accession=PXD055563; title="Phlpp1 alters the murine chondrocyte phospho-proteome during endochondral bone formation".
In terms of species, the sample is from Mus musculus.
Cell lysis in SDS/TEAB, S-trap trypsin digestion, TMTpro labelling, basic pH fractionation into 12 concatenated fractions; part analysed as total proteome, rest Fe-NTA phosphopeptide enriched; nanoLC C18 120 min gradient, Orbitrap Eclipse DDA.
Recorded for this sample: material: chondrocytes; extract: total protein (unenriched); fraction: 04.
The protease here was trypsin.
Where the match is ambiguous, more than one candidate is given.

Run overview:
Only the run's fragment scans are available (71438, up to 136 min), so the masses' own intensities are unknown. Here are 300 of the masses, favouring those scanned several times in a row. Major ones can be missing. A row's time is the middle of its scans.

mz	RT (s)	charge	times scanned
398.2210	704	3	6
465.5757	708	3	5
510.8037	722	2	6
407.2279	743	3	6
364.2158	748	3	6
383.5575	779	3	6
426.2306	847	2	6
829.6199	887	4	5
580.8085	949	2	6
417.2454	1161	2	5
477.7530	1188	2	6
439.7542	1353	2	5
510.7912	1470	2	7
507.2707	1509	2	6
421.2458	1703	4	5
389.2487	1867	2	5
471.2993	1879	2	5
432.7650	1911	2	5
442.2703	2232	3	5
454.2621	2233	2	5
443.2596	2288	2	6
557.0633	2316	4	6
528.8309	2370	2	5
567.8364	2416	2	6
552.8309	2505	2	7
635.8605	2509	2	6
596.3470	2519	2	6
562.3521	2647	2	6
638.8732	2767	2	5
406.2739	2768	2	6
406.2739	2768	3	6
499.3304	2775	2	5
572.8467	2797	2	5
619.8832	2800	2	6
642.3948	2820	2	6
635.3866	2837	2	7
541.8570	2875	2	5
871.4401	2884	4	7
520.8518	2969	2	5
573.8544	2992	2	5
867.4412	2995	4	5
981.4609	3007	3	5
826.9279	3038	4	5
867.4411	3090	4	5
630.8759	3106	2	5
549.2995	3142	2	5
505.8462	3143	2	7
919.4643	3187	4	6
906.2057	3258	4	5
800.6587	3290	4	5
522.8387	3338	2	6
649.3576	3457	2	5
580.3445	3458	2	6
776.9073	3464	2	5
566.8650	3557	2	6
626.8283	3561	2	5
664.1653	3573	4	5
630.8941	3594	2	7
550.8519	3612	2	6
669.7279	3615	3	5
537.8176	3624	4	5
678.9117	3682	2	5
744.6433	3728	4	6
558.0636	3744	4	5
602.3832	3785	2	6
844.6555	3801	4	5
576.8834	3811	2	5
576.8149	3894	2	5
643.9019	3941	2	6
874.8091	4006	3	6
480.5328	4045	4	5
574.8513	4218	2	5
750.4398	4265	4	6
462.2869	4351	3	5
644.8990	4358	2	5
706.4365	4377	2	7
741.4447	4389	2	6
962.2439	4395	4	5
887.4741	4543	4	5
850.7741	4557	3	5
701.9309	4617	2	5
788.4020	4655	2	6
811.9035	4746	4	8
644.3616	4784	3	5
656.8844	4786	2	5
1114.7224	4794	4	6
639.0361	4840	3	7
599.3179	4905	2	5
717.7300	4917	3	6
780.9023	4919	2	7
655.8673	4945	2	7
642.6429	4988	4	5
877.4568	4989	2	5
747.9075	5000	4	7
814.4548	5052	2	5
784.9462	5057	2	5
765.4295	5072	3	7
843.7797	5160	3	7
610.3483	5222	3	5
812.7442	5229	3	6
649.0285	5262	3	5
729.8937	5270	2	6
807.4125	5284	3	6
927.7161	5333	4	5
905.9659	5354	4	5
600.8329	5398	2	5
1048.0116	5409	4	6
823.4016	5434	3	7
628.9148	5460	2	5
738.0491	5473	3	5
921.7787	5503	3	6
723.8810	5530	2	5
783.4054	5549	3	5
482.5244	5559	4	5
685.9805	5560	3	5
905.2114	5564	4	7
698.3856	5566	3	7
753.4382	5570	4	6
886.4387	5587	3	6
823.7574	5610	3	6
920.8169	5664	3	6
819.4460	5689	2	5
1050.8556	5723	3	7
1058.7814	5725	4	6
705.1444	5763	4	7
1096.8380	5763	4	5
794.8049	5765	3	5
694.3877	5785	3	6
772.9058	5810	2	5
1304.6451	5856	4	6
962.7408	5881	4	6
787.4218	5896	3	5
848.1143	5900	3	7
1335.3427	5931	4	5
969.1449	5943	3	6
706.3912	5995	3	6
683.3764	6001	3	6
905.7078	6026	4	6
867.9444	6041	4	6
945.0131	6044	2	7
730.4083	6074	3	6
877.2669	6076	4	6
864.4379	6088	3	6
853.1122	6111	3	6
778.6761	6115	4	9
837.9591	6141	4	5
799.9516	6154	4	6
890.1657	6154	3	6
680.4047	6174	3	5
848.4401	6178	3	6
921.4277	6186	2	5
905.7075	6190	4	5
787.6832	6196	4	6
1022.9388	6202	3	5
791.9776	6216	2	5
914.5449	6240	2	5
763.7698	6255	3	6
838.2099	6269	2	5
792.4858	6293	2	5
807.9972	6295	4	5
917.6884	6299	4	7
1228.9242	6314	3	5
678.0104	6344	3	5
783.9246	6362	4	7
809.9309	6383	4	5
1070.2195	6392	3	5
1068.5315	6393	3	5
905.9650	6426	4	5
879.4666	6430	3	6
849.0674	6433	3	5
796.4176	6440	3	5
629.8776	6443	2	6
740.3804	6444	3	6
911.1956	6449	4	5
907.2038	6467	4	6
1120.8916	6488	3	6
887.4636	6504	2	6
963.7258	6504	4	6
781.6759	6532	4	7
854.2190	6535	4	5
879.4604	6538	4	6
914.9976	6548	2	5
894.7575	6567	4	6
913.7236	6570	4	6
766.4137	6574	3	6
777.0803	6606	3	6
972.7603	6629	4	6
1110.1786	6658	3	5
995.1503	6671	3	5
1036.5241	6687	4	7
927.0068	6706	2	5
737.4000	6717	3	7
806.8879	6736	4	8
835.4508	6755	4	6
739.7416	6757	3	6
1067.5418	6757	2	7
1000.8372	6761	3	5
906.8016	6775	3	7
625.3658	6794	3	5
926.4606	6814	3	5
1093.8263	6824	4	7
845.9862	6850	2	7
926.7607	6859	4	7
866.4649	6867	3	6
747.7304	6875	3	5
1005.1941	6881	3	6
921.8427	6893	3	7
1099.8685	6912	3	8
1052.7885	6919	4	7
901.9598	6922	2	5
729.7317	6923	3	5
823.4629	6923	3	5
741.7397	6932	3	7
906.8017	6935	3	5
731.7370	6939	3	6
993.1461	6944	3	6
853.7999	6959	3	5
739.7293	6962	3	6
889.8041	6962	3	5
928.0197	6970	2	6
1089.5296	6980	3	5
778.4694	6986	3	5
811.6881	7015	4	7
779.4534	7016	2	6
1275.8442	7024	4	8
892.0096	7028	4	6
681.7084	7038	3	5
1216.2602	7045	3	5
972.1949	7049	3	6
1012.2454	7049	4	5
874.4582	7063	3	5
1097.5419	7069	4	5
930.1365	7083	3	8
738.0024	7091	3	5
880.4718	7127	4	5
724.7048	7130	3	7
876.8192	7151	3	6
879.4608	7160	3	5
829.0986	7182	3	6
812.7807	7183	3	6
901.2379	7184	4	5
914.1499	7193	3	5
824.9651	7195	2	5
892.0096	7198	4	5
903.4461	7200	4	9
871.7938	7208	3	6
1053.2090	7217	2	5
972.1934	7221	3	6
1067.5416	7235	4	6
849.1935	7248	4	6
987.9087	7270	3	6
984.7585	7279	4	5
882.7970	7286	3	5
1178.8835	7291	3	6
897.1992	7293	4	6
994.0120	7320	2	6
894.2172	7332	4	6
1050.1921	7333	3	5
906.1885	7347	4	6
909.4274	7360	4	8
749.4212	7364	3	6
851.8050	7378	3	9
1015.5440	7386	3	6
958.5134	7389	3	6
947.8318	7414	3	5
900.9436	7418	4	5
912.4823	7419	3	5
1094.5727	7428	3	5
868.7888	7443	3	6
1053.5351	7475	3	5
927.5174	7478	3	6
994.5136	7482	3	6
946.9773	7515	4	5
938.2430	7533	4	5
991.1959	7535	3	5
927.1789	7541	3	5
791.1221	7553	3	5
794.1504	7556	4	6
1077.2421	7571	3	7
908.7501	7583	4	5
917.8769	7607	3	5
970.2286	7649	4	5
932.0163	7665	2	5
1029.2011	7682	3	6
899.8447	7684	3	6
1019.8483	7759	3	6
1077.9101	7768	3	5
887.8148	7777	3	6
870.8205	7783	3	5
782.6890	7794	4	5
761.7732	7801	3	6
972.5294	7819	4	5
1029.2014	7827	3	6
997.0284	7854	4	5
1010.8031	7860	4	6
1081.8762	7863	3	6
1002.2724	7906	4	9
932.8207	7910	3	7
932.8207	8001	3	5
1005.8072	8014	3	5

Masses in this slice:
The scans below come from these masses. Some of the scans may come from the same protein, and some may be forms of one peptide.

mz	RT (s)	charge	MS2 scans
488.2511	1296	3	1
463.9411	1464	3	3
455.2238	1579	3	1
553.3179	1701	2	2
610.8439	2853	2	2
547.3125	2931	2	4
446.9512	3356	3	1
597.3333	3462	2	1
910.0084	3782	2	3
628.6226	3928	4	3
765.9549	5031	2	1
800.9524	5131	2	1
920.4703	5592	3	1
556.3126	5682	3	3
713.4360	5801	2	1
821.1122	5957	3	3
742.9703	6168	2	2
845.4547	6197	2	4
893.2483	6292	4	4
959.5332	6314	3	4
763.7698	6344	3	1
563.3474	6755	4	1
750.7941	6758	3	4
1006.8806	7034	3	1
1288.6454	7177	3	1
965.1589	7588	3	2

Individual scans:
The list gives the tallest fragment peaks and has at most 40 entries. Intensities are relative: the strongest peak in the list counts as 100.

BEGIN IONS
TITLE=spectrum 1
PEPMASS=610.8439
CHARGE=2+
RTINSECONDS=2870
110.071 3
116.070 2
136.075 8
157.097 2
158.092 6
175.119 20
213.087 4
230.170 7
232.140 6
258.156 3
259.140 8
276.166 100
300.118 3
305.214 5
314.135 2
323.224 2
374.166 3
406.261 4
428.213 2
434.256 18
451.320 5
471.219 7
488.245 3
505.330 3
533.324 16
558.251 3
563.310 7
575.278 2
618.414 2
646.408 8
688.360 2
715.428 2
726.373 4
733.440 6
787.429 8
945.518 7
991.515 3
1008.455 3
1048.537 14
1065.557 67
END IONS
Ion assignments: y1 +R = 175.119, y2 +T = 276.166, y4 +PD = 488.245, y5 +S = 575.278, y6 +I = 688.360, y7 +V = 787.429, b1 +[+304.2071]-E = 434.256, b2 +V = 533.324, b3 +I = 646.408, b4 +S = 733.440, b6 +PD = 945.518, y1-NH3 = 158.092, y2-H2O = 258.156, y2-NH3 = 259.140, y3-NH3 = 374.166, y4-NH3 = 471.219, y5-NH3 = 558.251, b4-H2O = 715.428, a1 = 406.261, a2 = 505.330, a3 = 618.414, internal-PD = 213.087, internal-SPD = 300.118, internal-PDT = 314.135, intact tag = 305.214
Proposed peptides:
1) [+304.2071]-EVISPDTR (prob. 99%)

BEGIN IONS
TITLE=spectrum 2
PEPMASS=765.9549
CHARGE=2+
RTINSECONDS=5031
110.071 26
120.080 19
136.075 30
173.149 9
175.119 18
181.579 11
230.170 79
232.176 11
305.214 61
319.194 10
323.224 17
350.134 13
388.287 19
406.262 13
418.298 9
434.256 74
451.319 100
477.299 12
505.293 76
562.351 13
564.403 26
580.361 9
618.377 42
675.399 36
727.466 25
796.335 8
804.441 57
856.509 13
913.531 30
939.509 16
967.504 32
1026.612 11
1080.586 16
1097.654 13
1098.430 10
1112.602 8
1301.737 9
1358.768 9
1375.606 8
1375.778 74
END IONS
Ion assignments: y1 +K[+304.2071] = 451.319, y2 +L = 564.403, y3 +Y = 727.466, y4 +E = 856.509, y5 +G = 913.531, y6 +L = 1026.612, y7 +A = 1097.654, b1 +[+304.2071]-E = 434.256, b2 +A = 505.293, b3 +L = 618.377, b4 +G = 675.399, b5 +E = 804.441, b6 +Y = 967.504, b7 +L = 1080.586, a1 = 406.262, a2 = 477.299, a6 = 939.509, internal-GEY = 350.134, imm(Y) = 136.075, intact tag = 305.214
Proposed peptides:
1) [+304.2071]-EALGEYLK[+304.2071] (prob. 99%)

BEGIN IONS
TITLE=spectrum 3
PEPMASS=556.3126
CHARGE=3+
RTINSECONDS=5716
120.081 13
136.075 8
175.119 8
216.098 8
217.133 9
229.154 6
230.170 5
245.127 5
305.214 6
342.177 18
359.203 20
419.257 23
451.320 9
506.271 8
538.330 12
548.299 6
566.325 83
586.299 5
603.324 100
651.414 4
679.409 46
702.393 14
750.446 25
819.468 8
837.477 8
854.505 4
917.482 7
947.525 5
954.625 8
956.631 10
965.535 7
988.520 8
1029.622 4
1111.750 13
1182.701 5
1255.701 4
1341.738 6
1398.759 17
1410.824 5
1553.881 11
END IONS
Ion assignments: y1 +R = 175.119, y3 +PS = 359.203, y4 +F = 506.271, y5 +P = 603.324, y6 +V = 702.393, y8 +SQ = 917.482, y9 +A = 988.520, b1 +[+304.2071]-N = 419.257, b2 +F = 566.325, b3 +L = 679.409, b4 +A = 750.446, b5 +S = 837.477, b6 +Q = 965.535, y2-NH3 = 245.127, y3-NH3 = 342.177, y5-NH3 = 586.299, b5-H2O = 819.468, b6-H2O = 947.525, a2 = 538.330, a3 = 651.414, internal-SQ = 216.098, imm(F) = 120.081, intact tag = 305.214
Proposed peptides:
1) [+304.2071]-NFLASQVPFPSR (prob. 99%)

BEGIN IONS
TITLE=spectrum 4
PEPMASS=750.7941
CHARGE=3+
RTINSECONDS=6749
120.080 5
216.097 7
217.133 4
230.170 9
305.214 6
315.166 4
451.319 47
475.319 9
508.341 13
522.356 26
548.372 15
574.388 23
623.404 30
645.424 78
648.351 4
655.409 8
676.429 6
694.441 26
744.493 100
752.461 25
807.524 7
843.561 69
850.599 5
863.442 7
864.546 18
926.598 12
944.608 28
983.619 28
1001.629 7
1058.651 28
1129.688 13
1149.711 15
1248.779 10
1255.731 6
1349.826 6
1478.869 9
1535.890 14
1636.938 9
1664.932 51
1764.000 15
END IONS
Ion assignments: y1 +K[+304.2071] = 451.319, y2 +A = 522.356, y3 +T = 623.404, y4 +A = 694.441, y5 +L = 807.524, y6 +G = 864.546, b2 +[+304.2071]-GL = 475.319, b3 +V = 574.388, b4 +A = 645.424, b5 +V = 744.493, b6 +V = 843.561, b7 +T = 944.608, b8 +G = 1001.629, b9 +G = 1058.651, b10 +A = 1129.688, y4-H2O = 676.429, b7-H2O = 926.598, b8-H2O = 983.619, b12-H2O = 1255.731, internal-TGG = 216.097, internal-VTGG = 315.166, intact tag = 305.214
Proposed peptides:
1) [+304.2071]-GLVAVVTGGASGLGLATAK[+304.2071] (prob. 99%)
Probably mixed in: [+304.2071]-K[+304.2071]LPSDVTEGEVISLGLPFGK[+304.2071] (4+), giving y2 = 508.341, y3 = 655.409, y4 = 752.461, b2 = 850.599, b5 = 1149.711, b6 = 1248.779, b7 = 1349.826, b8 = 1478.869, b9 = 1535.890, b10 = 1664.932, b11 = 1764.000

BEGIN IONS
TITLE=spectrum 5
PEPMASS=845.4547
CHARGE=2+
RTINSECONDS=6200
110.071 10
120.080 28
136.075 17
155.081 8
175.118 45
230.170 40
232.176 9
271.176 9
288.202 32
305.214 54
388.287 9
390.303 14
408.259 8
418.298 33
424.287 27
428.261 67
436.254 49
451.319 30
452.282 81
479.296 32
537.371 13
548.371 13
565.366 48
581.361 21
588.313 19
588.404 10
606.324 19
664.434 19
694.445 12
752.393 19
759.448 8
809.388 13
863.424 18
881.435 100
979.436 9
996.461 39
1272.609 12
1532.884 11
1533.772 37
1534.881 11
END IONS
Ion assignments: y1 +R = 175.118, y2 +L = 288.202, y6 = 752.393, y7 +E = 881.435, y8 +N[+0.9840] = 996.461, y10 +YL = 1272.609, b1 +[+304.2071]-L = 418.298, b2 +Y = 581.361, b3 +L = 694.445, y2-NH3 = 271.176, y7-H2O = 863.424, y8-NH3 = 979.436, a1 = 390.303, imm(F) = 120.080, imm(Y) = 136.075, intact tag = 305.214
Proposed peptides:
1) [+304.2071]-LYLN[+0.9840]ETFSELR (prob. 99%)

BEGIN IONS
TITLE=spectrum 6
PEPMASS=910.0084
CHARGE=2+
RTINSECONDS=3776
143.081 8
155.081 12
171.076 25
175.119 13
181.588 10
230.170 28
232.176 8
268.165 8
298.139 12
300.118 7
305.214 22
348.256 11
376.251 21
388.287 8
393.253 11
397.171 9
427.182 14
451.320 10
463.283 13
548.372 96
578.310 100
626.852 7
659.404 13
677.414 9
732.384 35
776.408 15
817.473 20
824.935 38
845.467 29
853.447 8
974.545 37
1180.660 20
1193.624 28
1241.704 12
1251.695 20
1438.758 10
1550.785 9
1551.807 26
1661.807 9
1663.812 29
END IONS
Ion assignments: y1 +K[+304.2071] = 451.320, y2 +P = 548.372, y3 +E = 677.414, y6 +PAE = 974.545, y9 +PGL = 1241.704, b1 +[+304.2071]-A = 376.251, b2 +S = 463.283, b3 +D = 578.310, b5 +PG = 732.384, b6 +L = 845.467, y3-H2O = 659.404, a1 = 348.256, a6 = 817.473, internal-PG = 155.081, internal-PGL = 268.165, internal-PAE = 298.139, internal-SDP = 300.118, internal-PAEE = 427.182, intact tag = 305.214
Proposed peptides:
1) [+304.2071]-ASDPGLPAEEPK[+304.2071] (prob. 99%)

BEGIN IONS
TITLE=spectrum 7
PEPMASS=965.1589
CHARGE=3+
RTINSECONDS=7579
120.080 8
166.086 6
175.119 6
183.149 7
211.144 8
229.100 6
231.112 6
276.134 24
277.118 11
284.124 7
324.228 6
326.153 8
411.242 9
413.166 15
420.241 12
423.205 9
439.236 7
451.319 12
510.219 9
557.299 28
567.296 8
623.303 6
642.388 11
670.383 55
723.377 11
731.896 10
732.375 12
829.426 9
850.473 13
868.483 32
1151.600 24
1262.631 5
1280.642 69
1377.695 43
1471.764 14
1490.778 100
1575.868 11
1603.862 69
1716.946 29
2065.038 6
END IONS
Ion assignments: y1 +F = 166.086, y6 = 732.375, y7 +P = 829.426, b1 +[+304.2071]-D = 420.241, b2 +H = 557.299, b3 +L = 670.383, b5 +PT = 868.483, b8 +PGE = 1151.600, b9 +E = 1280.642, b10 +P = 1377.695, b11 +L = 1490.778, b12 +I = 1603.862, b13 +L = 1716.946, b16 +MC[+57.0215]G = 2065.038, y2-H2O = 276.134, y2-NH3 = 277.118, b5-H2O = 850.473, b8-H2O(2+) = 567.296, b9-H2O = 1262.631, a3 = 642.388, a12 = 1575.868, internal-LP-CO = 183.149, internal-LP = 211.144, internal-PM = 229.100, internal-PGE = 284.124, internal-PLI = 324.228, internal-PPM = 326.153, internal-PGEE = 413.166, internal-PPPM = 423.205, internal-PPMI = 439.236, internal-PGEEP = 510.219, internal-PGEEPL = 623.303, imm(F) = 120.080
Proposed peptides:
1) [+304.2071]-DHLPTPGEEPLILMC[+57.0215]GPPPMIQF (prob. 99%)

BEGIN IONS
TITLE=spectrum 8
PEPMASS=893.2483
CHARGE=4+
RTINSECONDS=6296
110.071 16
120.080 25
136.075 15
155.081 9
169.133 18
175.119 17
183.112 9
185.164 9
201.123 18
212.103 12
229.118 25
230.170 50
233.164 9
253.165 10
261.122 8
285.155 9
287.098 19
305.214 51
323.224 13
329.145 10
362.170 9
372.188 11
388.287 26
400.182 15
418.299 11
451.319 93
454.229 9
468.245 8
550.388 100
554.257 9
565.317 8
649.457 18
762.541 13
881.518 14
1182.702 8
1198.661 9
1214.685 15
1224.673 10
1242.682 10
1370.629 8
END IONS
Ion assignments: y1 +K[+304.2071] = 451.319, y2 +V = 550.388, y3 +V = 649.457, y4 +L = 762.541, b2 +ID = 229.118, b4 +GN = 400.182, b8 = 881.518, b11 +PYT = 1242.682, b11-H2O = 1224.673, a2 = 201.123, a4 = 372.188, a11 = 1214.685, internal-PY = 261.122, internal-GNL = 285.155, internal-DGN = 287.098, internal-PYT = 362.170, imm(F) = 120.080, imm(Y) = 136.075, intact tag = 305.214
Proposed peptides:
1) IDGNLVIRPYTPVSSDDDK[+304.2071]GFVDLVVK[+304.2071] (prob. 90%)

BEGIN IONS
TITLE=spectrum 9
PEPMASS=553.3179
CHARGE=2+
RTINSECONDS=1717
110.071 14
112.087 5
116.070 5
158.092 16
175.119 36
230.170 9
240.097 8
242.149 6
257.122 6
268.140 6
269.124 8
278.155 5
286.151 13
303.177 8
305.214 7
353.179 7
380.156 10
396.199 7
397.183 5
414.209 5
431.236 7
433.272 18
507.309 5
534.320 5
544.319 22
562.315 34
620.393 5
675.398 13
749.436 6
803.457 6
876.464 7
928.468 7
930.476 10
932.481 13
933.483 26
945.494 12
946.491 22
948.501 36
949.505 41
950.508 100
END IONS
Ion assignments: y1 +R = 175.119, y3 +AG = 303.177, y4 +Q = 431.236, y5 +L = 544.319, b1 +[+304.2071]-Q = 433.272, b2 +E = 562.315, b3 +L = 675.398, b4 +Q = 803.457, y1-NH3 = 158.092, y3-NH3 = 286.151, y4-NH3 = 414.209, a2 = 534.320, internal-QAG = 257.122, imm(R-NH3) = 112.087, intact tag = 305.214
Proposed peptides:
1) [+304.2071]-QELQAGR (prob. 99%)

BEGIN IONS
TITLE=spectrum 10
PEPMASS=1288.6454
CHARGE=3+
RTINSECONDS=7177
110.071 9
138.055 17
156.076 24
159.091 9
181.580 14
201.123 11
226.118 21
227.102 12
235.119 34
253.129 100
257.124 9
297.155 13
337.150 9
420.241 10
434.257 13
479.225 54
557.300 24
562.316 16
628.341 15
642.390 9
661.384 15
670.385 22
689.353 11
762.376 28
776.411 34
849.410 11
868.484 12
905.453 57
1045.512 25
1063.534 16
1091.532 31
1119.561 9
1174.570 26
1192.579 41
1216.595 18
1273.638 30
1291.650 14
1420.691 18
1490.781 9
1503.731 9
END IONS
Ion assignments: y5 = 628.341, y9 = 1119.561, b1 +[+304.2071]-D = 420.241, b2 +H = 557.300, b3 +L = 670.385, b5 +PT = 868.484, b10(2+) = 689.353, b11 +L = 1490.781, a3 = 642.390, imm(H) = 110.071
Proposed peptides:
1) [+304.2071]-DHLPTPGEEPLILMC[+57.0215]GPPPM[+15.9949]IQFAC[+57.0215]LPNLER isolated at M+1 (prob. 25%)
2) [+304.2071]-DHLPTPGEEPLILM[+15.9949]C[+57.0215]GPPPMIQ[+0.9840]FAC[+57.0215]LPNLER (prob. 25%)
3) [+304.2071]-DHLPTPGEEPLILM[+15.9949]C[+57.0215]GPPPMIQFAC[+57.0215]LPNLER isolated at M+1 (prob. 20%)

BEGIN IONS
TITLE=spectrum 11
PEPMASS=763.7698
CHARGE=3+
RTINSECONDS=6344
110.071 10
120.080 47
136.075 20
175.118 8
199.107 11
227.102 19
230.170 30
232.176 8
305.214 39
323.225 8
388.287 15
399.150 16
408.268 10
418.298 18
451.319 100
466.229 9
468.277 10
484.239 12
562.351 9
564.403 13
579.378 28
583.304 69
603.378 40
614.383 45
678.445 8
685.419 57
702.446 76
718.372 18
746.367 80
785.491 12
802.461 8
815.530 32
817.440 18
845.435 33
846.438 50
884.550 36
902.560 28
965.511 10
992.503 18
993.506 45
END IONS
Ion assignments: y1 +K[+304.2071] = 451.319, y2 +Q = 579.378, y3 +V = 678.445, b1 +[+304.2071]-L = 418.298, b4 +GGA = 603.378, b5 +V = 702.446, b6 +L = 815.530, b7 +S = 902.560, y2-NH3 = 562.351, y6-H2O(2+) = 468.277, b7-H2O = 884.550, imm(F) = 120.080, intact tag = 305.214
Proposed peptides:
1) [+304.2071]-LGGAVLSFSEATSSVQK[+304.2071] (prob. 99%)

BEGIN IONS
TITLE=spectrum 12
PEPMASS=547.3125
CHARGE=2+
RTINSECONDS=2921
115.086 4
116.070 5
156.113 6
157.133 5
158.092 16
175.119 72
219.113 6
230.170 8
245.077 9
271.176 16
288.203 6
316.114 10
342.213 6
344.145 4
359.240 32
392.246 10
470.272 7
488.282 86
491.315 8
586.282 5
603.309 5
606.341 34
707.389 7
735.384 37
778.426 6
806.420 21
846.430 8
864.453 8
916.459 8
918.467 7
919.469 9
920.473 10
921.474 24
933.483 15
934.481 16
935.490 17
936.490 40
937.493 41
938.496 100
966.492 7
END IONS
Ion assignments: y1 +R = 175.119, y2 +L = 288.203, y3 +A = 359.240, y4 +E = 488.282, y5 +D = 603.309, b1 +[+304.2071]-S = 392.246, b2 +V = 491.315, b3 +D = 606.341, b4 +E = 735.384, b5 +A = 806.420, y1-NH3 = 158.092, y2-NH3 = 271.176, y3-NH3 = 342.213, y4-H2O = 470.272, y5-NH3 = 586.282, a4 = 707.389, a5 = 778.426, internal-DE = 245.077, internal-DEA = 316.114, internal-VDE = 344.145
Proposed peptides:
1) [+304.2071]-SVDEALR (prob. 99%)

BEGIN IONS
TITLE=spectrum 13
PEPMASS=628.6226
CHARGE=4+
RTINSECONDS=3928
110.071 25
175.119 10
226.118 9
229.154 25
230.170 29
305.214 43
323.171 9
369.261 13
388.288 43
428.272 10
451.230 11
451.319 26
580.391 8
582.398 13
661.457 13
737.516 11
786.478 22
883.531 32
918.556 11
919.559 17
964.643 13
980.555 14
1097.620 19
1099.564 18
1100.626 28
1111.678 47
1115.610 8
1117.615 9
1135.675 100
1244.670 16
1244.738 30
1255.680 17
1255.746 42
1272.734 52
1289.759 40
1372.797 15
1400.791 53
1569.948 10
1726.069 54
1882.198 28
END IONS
Ion assignments: y2 +PL = 229.154, y3 +K[+304.2071] = 661.457, y7 = 1111.678, b1 +[+304.2071]-K[+304.2071] = 737.516, b1(2+) = 369.261, b4 +PWD = 1135.675, b5 +H = 1272.734, b6 +Q = 1400.791, a5 = 1244.738, a6 = 1372.797, internal-QPP = 323.171, internal-QPPQ = 451.230, internal-PQQK[+304.2071] = 786.478, internal-PPQQK[+304.2071] = 883.531, imm(H) = 110.071, intact tag = 305.214
Proposed peptides:
1) [+304.2071]-K[+304.2071]PWDHQPPQQK[+304.2071]PL (prob. 99%)

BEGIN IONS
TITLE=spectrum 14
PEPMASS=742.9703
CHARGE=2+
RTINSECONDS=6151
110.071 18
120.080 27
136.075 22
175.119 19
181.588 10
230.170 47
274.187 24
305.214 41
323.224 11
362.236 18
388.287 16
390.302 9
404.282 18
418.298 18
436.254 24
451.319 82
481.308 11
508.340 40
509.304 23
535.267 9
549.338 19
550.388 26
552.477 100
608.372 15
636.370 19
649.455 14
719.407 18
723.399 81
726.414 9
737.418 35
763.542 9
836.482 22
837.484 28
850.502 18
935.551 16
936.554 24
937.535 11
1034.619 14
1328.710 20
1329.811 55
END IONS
Relative to scan 8, the neutral mass is about 2085.04 Da lighter. Shared peaks include scan 8's y1, y2 and y3.
Ion assignments: y1 +K[+304.2071] = 451.319, y2 +V = 550.388, y3 +V = 649.455, b1 +[+304.2071]-G = 362.236, b2 +F = 509.304, b3 +V = 608.372, b4 +D = 723.399, b5 +L = 836.482, b6 +V = 935.551, b7 +V = 1034.619, a2 = 481.308, imm(F) = 120.080, intact tag = 305.214
Proposed peptides:
1) [+304.2071]-GFVDLVVK[+304.2071] (prob. 99%)

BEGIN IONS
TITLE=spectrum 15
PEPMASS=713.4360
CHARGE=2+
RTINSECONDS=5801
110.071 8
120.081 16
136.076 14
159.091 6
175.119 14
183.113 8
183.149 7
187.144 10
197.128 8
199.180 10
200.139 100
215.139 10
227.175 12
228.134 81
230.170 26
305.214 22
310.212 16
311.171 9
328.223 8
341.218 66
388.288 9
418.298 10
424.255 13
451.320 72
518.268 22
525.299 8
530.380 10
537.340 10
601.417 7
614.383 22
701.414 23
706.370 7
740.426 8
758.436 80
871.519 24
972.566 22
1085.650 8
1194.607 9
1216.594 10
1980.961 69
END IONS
Ion assignments: y1 +K[+304.2071] = 451.320, y2 +Y = 614.383, y3 +S = 701.414, y4 +G = 758.436, y5 +I = 871.519, y6 +T = 972.566, y7 +L = 1085.650, b2 +NI = 228.134, b3 +L = 341.218, y4-H2O = 740.426, b5-H2O = 537.340, a2 = 200.139, internal-LT-CO = 187.144, internal-LT-H2O = 197.128, internal-IL-CO = 199.180, internal-LT = 215.139, internal-IL = 227.175, internal-LLT-H2O = 310.212, internal-LLT = 328.223, imm(Y) = 136.076, intact tag = 305.214
Proposed peptides:
1) NILLTIGSYK[+304.2071] (prob. 99%)

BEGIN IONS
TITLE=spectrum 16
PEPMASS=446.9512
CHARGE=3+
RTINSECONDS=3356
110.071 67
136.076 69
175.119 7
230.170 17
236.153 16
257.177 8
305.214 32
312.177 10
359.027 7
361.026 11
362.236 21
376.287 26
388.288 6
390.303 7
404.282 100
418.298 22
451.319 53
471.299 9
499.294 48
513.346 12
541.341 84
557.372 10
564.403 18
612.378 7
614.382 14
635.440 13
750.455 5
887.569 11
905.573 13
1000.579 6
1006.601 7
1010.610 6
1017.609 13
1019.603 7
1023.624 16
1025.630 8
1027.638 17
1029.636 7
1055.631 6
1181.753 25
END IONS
Ion assignments: no assignments
Proposed peptides: no reliable match

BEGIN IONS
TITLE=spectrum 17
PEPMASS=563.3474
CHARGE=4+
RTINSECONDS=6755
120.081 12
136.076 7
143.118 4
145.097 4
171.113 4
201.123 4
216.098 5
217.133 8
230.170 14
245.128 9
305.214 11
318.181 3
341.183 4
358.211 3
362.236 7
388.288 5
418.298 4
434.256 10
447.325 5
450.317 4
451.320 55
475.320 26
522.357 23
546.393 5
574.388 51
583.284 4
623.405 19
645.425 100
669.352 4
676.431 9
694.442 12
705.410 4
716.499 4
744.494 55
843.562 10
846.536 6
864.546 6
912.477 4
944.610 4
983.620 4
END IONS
Same neutral mass as scan 4, at another charge and at about the same time. Shared peaks include scan 4's b5, b6, b7, y1, y2, y3, y4 and y6.
Ion assignments: y1 +K[+304.2071] = 451.320, y2 +A = 522.357, y3 +T = 623.405, y4 +A = 694.442, y6 +GL = 864.546, b1 +[+304.2071]-G = 362.236, b2 +L = 475.320, b3 +V = 574.388, b4 +A = 645.425, b5 +V = 744.494, b6 +V = 843.562, b7 +T = 944.610, y4-H2O = 676.431, y6-H2O = 846.536, b8-H2O = 983.620, a2 = 447.325, a3 = 546.393, a5 = 716.499, internal-VA-CO = 143.118, internal-VA = 171.113, internal-VT = 201.123, internal-TGG = 216.098, intact tag = 305.214
Proposed peptides:
1) [+304.2071]-GLVAVVTGGASGLGLATAK[+304.2071] (prob. 99%)

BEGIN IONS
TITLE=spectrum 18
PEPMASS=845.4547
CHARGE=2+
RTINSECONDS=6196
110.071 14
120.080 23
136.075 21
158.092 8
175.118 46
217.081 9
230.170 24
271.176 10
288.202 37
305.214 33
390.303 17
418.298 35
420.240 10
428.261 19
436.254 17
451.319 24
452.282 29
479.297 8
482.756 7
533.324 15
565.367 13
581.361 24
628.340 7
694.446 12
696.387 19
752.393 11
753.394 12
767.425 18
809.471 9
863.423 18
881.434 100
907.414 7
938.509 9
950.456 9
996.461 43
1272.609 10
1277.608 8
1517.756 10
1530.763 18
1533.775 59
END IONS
Same precursor as scan 5 and at about the same time. Recurring here: scan 5's b2, b3, y1, y2, y6, y7, y8 and y10.
Ion assignments: y1 +R = 175.118, y2 +L = 288.202, y6 = 752.393, y7 +E = 881.434, y8 +N[+0.9840] = 996.461, y10 +YL = 1272.609, b1 +[+304.2071]-L = 418.298, b2 +Y = 581.361, b3 +L = 694.446, b4 +N[+0.9840] = 809.471, b5 +E = 938.509, y1-NH3 = 158.092, y2-NH3 = 271.176, y7-H2O = 863.423, a1 = 390.303, internal-SE = 217.081, imm(F) = 120.080, imm(Y) = 136.075, intact tag = 305.214
Proposed peptides:
1) [+304.2071]-LYLN[+0.9840]ETFSELR (prob. 99%)

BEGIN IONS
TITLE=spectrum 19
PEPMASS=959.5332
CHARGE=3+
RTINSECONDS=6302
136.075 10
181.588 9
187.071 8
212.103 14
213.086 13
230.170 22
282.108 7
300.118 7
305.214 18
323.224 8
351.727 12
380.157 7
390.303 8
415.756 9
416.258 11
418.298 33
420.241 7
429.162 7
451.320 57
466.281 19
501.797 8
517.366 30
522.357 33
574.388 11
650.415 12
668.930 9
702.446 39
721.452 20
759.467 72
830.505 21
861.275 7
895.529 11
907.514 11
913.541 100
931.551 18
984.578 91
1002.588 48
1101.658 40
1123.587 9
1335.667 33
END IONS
Ion assignments: y1 +K[+304.2071] = 451.320, y2 +A = 522.357, y3 +Q = 650.415, y4 +A = 721.452, y6 +GE = 907.514, y8 +SE = 1123.587, y10 +PD = 1335.667, b1 +[+304.2071]-L = 418.298, b2 +V = 517.366, b3 +G = 574.388, b4 +Q = 702.446, b5 +G = 759.467, b6 +A = 830.505, b7 +T = 931.551, b8 +A = 1002.588, b9 +V = 1101.658, b7-H2O = 913.541, b8-H2O = 984.578, a1 = 390.303, internal-EG = 187.071, internal-PD = 213.086, internal-PDS-H2O = 282.108, internal-PDS = 300.118, internal-PDSE = 429.162, intact tag = 305.214
Proposed peptides:
1) [+304.2071]-LVGQGATAVLLDVPDSEGEAQAK[+304.2071] (prob. 99%)

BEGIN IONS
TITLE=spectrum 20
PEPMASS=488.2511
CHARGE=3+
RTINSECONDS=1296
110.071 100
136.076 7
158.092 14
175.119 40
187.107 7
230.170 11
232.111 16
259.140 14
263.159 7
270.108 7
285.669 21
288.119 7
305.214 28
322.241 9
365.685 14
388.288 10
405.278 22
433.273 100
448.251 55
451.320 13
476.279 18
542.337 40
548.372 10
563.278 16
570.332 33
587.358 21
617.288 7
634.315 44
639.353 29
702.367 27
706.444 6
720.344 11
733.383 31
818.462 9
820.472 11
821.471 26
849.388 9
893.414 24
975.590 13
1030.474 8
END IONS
Ion assignments: y1 +R = 175.119, y4 +TAT = 448.251, y5 +D = 563.278, y6 +A = 634.315, y7 +V = 733.383, y8 +C[+57.0215] = 893.414, y9 +H = 1030.474, b1 +[+304.2071]-Q = 433.273, b2 +H = 570.332, b2(2+) = 285.669, b3(2+) +C[+57.0215] = 365.685, y1-NH3 = 158.092, y2-NH3 = 259.140, y6-NH3 = 617.288, a1 = 405.278, a2 = 542.337, a3 = 702.367, internal-ADT-H2O = 270.108, internal-ADT = 288.119, imm(H) = 110.071, intact tag = 305.214
Proposed peptides:
1) [+304.2071]-QHC[+57.0215]VADTATR (prob. 99%)

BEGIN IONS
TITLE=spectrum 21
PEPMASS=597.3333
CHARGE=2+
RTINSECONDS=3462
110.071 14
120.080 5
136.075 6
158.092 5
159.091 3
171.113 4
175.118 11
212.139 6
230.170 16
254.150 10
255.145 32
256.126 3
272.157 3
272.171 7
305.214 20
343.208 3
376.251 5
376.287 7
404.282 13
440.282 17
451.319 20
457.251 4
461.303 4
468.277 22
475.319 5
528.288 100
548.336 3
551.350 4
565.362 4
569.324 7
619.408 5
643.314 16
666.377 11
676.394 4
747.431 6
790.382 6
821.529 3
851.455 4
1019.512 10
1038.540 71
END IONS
Ion assignments: y1 +R = 175.118, y2 +P = 272.171, y3 +A = 343.208, y5 +GG = 457.251, y6 +A = 528.288, y7 +N[+0.9840] = 643.314, y8 +F = 790.382, b1 +[+304.2071]-V = 404.282, b2 +F = 551.350, b3 +N[+0.9840] = 666.377, b6 +AGG = 851.455, y1-NH3 = 158.092, y2-NH3 = 255.145, a1 = 376.287, imm(F) = 120.080, intact tag = 305.214
Proposed peptides:
1) [+304.2071]-VFN[+0.9840]AGGAPR (prob. 99%)

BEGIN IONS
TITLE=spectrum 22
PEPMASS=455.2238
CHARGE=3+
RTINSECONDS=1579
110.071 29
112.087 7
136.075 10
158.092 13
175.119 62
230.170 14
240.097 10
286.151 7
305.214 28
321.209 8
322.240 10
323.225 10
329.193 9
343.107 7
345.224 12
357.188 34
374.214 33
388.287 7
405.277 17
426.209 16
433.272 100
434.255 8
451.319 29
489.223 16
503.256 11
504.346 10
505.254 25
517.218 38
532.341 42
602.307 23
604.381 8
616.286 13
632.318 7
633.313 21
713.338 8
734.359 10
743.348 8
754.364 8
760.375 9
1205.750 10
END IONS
Ion assignments: y1 +R = 175.119, y3 +AV = 345.224, y4 +C[+57.0215] = 505.254, y5 +Q = 633.313, y6 +T = 734.359, b3 +RAE = 357.188, b4 +C[+57.0215] = 517.218, y1-NH3 = 158.092, y5-NH3 = 616.286, b6-H2O = 713.338, a3 = 329.193, a4 = 489.223, imm(R-NH3) = 112.087
Proposed peptides:
1) RAEC[+57.0215]LTQC[+57.0215]AVR (prob. 99%)

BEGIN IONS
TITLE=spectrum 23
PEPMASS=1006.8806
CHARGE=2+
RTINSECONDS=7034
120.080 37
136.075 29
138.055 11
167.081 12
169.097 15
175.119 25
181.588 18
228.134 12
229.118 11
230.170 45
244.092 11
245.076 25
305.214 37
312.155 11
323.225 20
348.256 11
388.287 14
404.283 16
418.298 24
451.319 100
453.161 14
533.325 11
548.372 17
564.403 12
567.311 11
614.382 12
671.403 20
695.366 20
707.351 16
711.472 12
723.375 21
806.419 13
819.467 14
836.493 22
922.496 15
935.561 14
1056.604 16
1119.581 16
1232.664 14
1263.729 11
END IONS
Ion assignments: no assignments
Proposed peptides: none found

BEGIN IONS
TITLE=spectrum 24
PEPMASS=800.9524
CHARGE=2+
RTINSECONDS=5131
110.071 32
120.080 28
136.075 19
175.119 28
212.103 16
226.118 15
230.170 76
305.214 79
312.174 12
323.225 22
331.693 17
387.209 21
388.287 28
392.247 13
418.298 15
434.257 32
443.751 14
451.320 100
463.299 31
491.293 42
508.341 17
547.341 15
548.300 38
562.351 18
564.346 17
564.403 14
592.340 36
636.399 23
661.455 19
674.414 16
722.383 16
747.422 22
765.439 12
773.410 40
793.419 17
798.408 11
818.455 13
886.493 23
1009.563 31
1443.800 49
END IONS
Ion assignments: y1 +K[+304.2071] = 451.320, y3 +GQ = 636.399, y4 +E = 765.439, y6 +PF = 1009.563, b1 +[+304.2071]-W = 491.293, b2 +T = 592.340, y2-NH3 = 562.351, b4-H2O = 818.455, a1 = 463.299, a2 = 564.346, imm(F) = 120.080, intact tag = 305.214
Proposed peptides:
1) [+304.2071]-WTPFEGQK[+304.2071] (prob. 99%)

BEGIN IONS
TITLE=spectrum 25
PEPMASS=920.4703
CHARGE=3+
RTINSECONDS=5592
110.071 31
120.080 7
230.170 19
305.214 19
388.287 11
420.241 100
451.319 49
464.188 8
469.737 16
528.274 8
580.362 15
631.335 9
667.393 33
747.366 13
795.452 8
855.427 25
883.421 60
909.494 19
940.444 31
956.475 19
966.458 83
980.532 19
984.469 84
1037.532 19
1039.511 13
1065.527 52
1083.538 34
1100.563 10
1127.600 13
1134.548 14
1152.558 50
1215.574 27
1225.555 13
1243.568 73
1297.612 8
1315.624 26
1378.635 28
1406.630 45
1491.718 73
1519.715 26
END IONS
Ion assignments: y1 +K[+304.2071] = 451.319, y2 +E = 580.362, y3 +S = 667.393, y4 +Q = 795.452, y5 +N = 909.494, y6 +A = 980.532, y7 +F = 1127.600, b1 +[+304.2071]-D = 420.241, b3 +PN = 631.335, b5 +DH = 883.421, b6 +T = 984.469, b7 +V = 1083.538, b8 +C[+57.0215] = 1243.568, b9 +Y = 1406.630, b10 +L = 1519.715, b6-H2O = 966.458, b7-H2O = 1065.527, b8-H2O = 1225.555, a5 = 855.427, a6 = 956.475, a8 = 1215.574, a9 = 1378.635, a10 = 1491.718, internal-PNDH = 464.188, imm(H) = 110.071, imm(F) = 120.080, intact tag = 305.214
Proposed peptides:
1) [+304.2071]-DPNDHTVC[+57.0215]YLLFANQSEK[+304.2071] (prob. 99%)

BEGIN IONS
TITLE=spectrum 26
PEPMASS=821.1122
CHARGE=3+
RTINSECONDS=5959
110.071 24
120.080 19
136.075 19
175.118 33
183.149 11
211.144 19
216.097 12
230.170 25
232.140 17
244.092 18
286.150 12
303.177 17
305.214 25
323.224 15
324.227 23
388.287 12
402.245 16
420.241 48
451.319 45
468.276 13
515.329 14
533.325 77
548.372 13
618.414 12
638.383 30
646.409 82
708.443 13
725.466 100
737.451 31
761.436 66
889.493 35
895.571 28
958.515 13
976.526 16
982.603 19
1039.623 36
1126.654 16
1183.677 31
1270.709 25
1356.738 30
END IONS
Ion assignments: y1 +R = 175.118, y2 +Q = 303.177, y3 +V = 402.245, y4 +L = 515.329, y6 +PL = 725.466, y8 +GL = 895.571, y9 +S = 982.603, y10 +G = 1039.623, y11 +S = 1126.654, y12 +G = 1183.677, y13 +S = 1270.709, b1 +[+304.2071]-D = 420.241, b2 +L = 533.325, b3 +I = 646.409, b4 +D = 761.436, b5 +Q = 889.493, b6 +S = 976.526, y2-NH3 = 286.150, y6-NH3 = 708.443, b6-H2O = 958.515, a3 = 618.414, internal-LP-CO = 183.149, internal-LP = 211.144, internal-QS = 216.097, internal-DQ = 244.092, internal-LPL = 324.227, intact tag = 305.214
Proposed peptides:
1) [+304.2071]-DLIDQSQSSGSGSGLPLLVQR (prob. 99%)

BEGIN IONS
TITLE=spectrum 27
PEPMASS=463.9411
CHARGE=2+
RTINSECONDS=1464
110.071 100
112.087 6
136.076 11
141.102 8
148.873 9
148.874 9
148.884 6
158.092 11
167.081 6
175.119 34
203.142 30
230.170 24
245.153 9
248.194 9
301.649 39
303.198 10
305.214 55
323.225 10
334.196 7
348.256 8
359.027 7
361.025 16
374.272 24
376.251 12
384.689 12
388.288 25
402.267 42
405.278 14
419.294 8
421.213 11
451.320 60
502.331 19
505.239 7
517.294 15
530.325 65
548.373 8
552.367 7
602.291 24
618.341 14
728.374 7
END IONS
Ion assignments: no assignments
Proposed peptides: unassigned

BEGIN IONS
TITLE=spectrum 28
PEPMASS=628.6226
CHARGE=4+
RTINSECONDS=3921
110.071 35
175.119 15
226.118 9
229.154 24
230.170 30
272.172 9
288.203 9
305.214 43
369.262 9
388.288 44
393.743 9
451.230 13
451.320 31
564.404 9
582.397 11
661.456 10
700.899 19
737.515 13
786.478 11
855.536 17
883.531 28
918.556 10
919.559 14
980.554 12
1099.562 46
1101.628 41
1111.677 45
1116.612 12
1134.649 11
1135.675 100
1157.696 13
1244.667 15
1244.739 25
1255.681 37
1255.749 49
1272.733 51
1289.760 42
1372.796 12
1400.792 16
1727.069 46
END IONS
Same precursor as scan 13 and at about the same time. Recurring here: scan 13's b1, b1(2+), b4, b5, b6, y2, y3 and y7.
Ion assignments: y2 +PL = 229.154, y3 +K[+304.2071] = 661.456, y7 = 1111.677, b1 +[+304.2071]-K[+304.2071] = 737.515, b1(2+) = 369.262, b4 +PWD = 1135.675, b5 +H = 1272.733, b6 +Q = 1400.792, b6(2+) = 700.899, a5 = 1244.739, a6 = 1372.796, internal-QPPQ = 451.230, internal-PQQK[+304.2071] = 786.478, internal-PPQQK[+304.2071] = 883.531, imm(H) = 110.071, intact tag = 305.214
Proposed peptides:
1) [+304.2071]-K[+304.2071]PWDHQPPQQK[+304.2071]PL (prob. 99%)

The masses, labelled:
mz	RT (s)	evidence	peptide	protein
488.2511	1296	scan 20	[+304.2071]-QHC[+57.0215]VADTATR	P3h3
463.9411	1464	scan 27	not assigned	-
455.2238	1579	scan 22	RAEC[+57.0215]LTQC[+57.0215]AVR	P3h3
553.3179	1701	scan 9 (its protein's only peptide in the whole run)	[+304.2071]-QELQAGR	Clec10a (rests on one peptide)
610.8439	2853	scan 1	[+304.2071]-EVISPDTR	Cyb5r3
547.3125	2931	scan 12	[+304.2071]-SVDEALR	Prdx2 (or a close relative)
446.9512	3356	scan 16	not assigned	-
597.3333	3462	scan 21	[+304.2071]-VFN[+0.9840]AGGAPR	Cad
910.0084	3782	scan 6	[+304.2071]-ASDPGLPAEEPK[+304.2071]	Cad
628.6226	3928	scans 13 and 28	[+304.2071]-K[+304.2071]PWDHQPPQQK[+304.2071]PL	P3h3
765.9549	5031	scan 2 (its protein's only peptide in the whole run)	[+304.2071]-EALGEYLK[+304.2071]	Ahsa2 (rests on one peptide)
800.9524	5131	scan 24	[+304.2071]-WTPFEGQK[+304.2071]	Cad
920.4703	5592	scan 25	[+304.2071]-DPNDHTVC[+57.0215]YLLFANQSEK[+304.2071]	Cyb5r3
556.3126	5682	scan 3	[+304.2071]-NFLASQVPFPSR	Hsd17b10
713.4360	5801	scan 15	NILLTIGSYK[+304.2071]	Cad
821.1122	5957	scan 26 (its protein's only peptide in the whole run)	[+304.2071]-DLIDQSQSSGSGSGLPLLVQR	Bmpr1a (rests on one peptide)
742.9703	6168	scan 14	[+304.2071]-GFVDLVVK[+304.2071]	Cyb5r3
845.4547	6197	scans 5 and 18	[+304.2071]-LYLN[+0.9840]ETFSELR	Cad
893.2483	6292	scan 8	IDGNLVIRPYTPVSSDDDK[+304.2071]GFVDLVVK[+304.2071]	Cyb5r3
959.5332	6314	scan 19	[+304.2071]-LVGQGATAVLLDVPDSEGEAQAK[+304.2071]	Hsd17b10
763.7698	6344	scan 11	[+304.2071]-LGGAVLSFSEATSSVQK[+304.2071]	Cad
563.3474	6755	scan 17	[+304.2071]-GLVAVVTGGASGLGLATAK[+304.2071]	Hsd17b10
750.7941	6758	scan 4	[+304.2071]-GLVAVVTGGASGLGLATAK[+304.2071]	Hsd17b10
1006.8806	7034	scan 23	not assigned	-
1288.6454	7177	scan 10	[+304.2071]-DHLPTPGEEPLILMC[+57.0215]GPPPM[+15.9949]IQFAC[+57.0215]LPNLER isolated at M+1 (only a guess)	Cyb5r3, if the peptide is right
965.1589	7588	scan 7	[+304.2071]-DHLPTPGEEPLILMC[+57.0215]GPPPMIQF	Cyb5r3

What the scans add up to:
- Scans 1, 7, 8, 14 and 25: 5 peptides of NADH-cytochrome b5 reductase 3 (Cyb5r3, Q9DCN2). These scans cover residues 51-58, 85-111, 197-214 and 260-282 of its 301 residues. Scan 10 may belong here too.
- Scans 3, 4, 17 and 19: 3 peptides of 3-hydroxyacyl-CoA dehydrogenase type-2 (Hsd17b10, A2AFQ2). These scans cover residues 10-28, 30-52 and 225-236 of its 271 residues.
- Scans 5, 6, 11, 15, 18, 21 and 24: 6 peptides of Multifunctional protein CAD (Cad, B2RQC6). These scans cover residues 169-177, 1314-1323, 1557-1567, 1771-1778, 1858-1869 and 1987-2003 of its 2225 residues.
- Scans 13, 20, 22 and 28: 3 peptides of Prolyl 3-hydroxylase 3 (P3h3, Q8CG70). These scans cover residues 119-129, 291-300 and 424-436 of its 732 residues.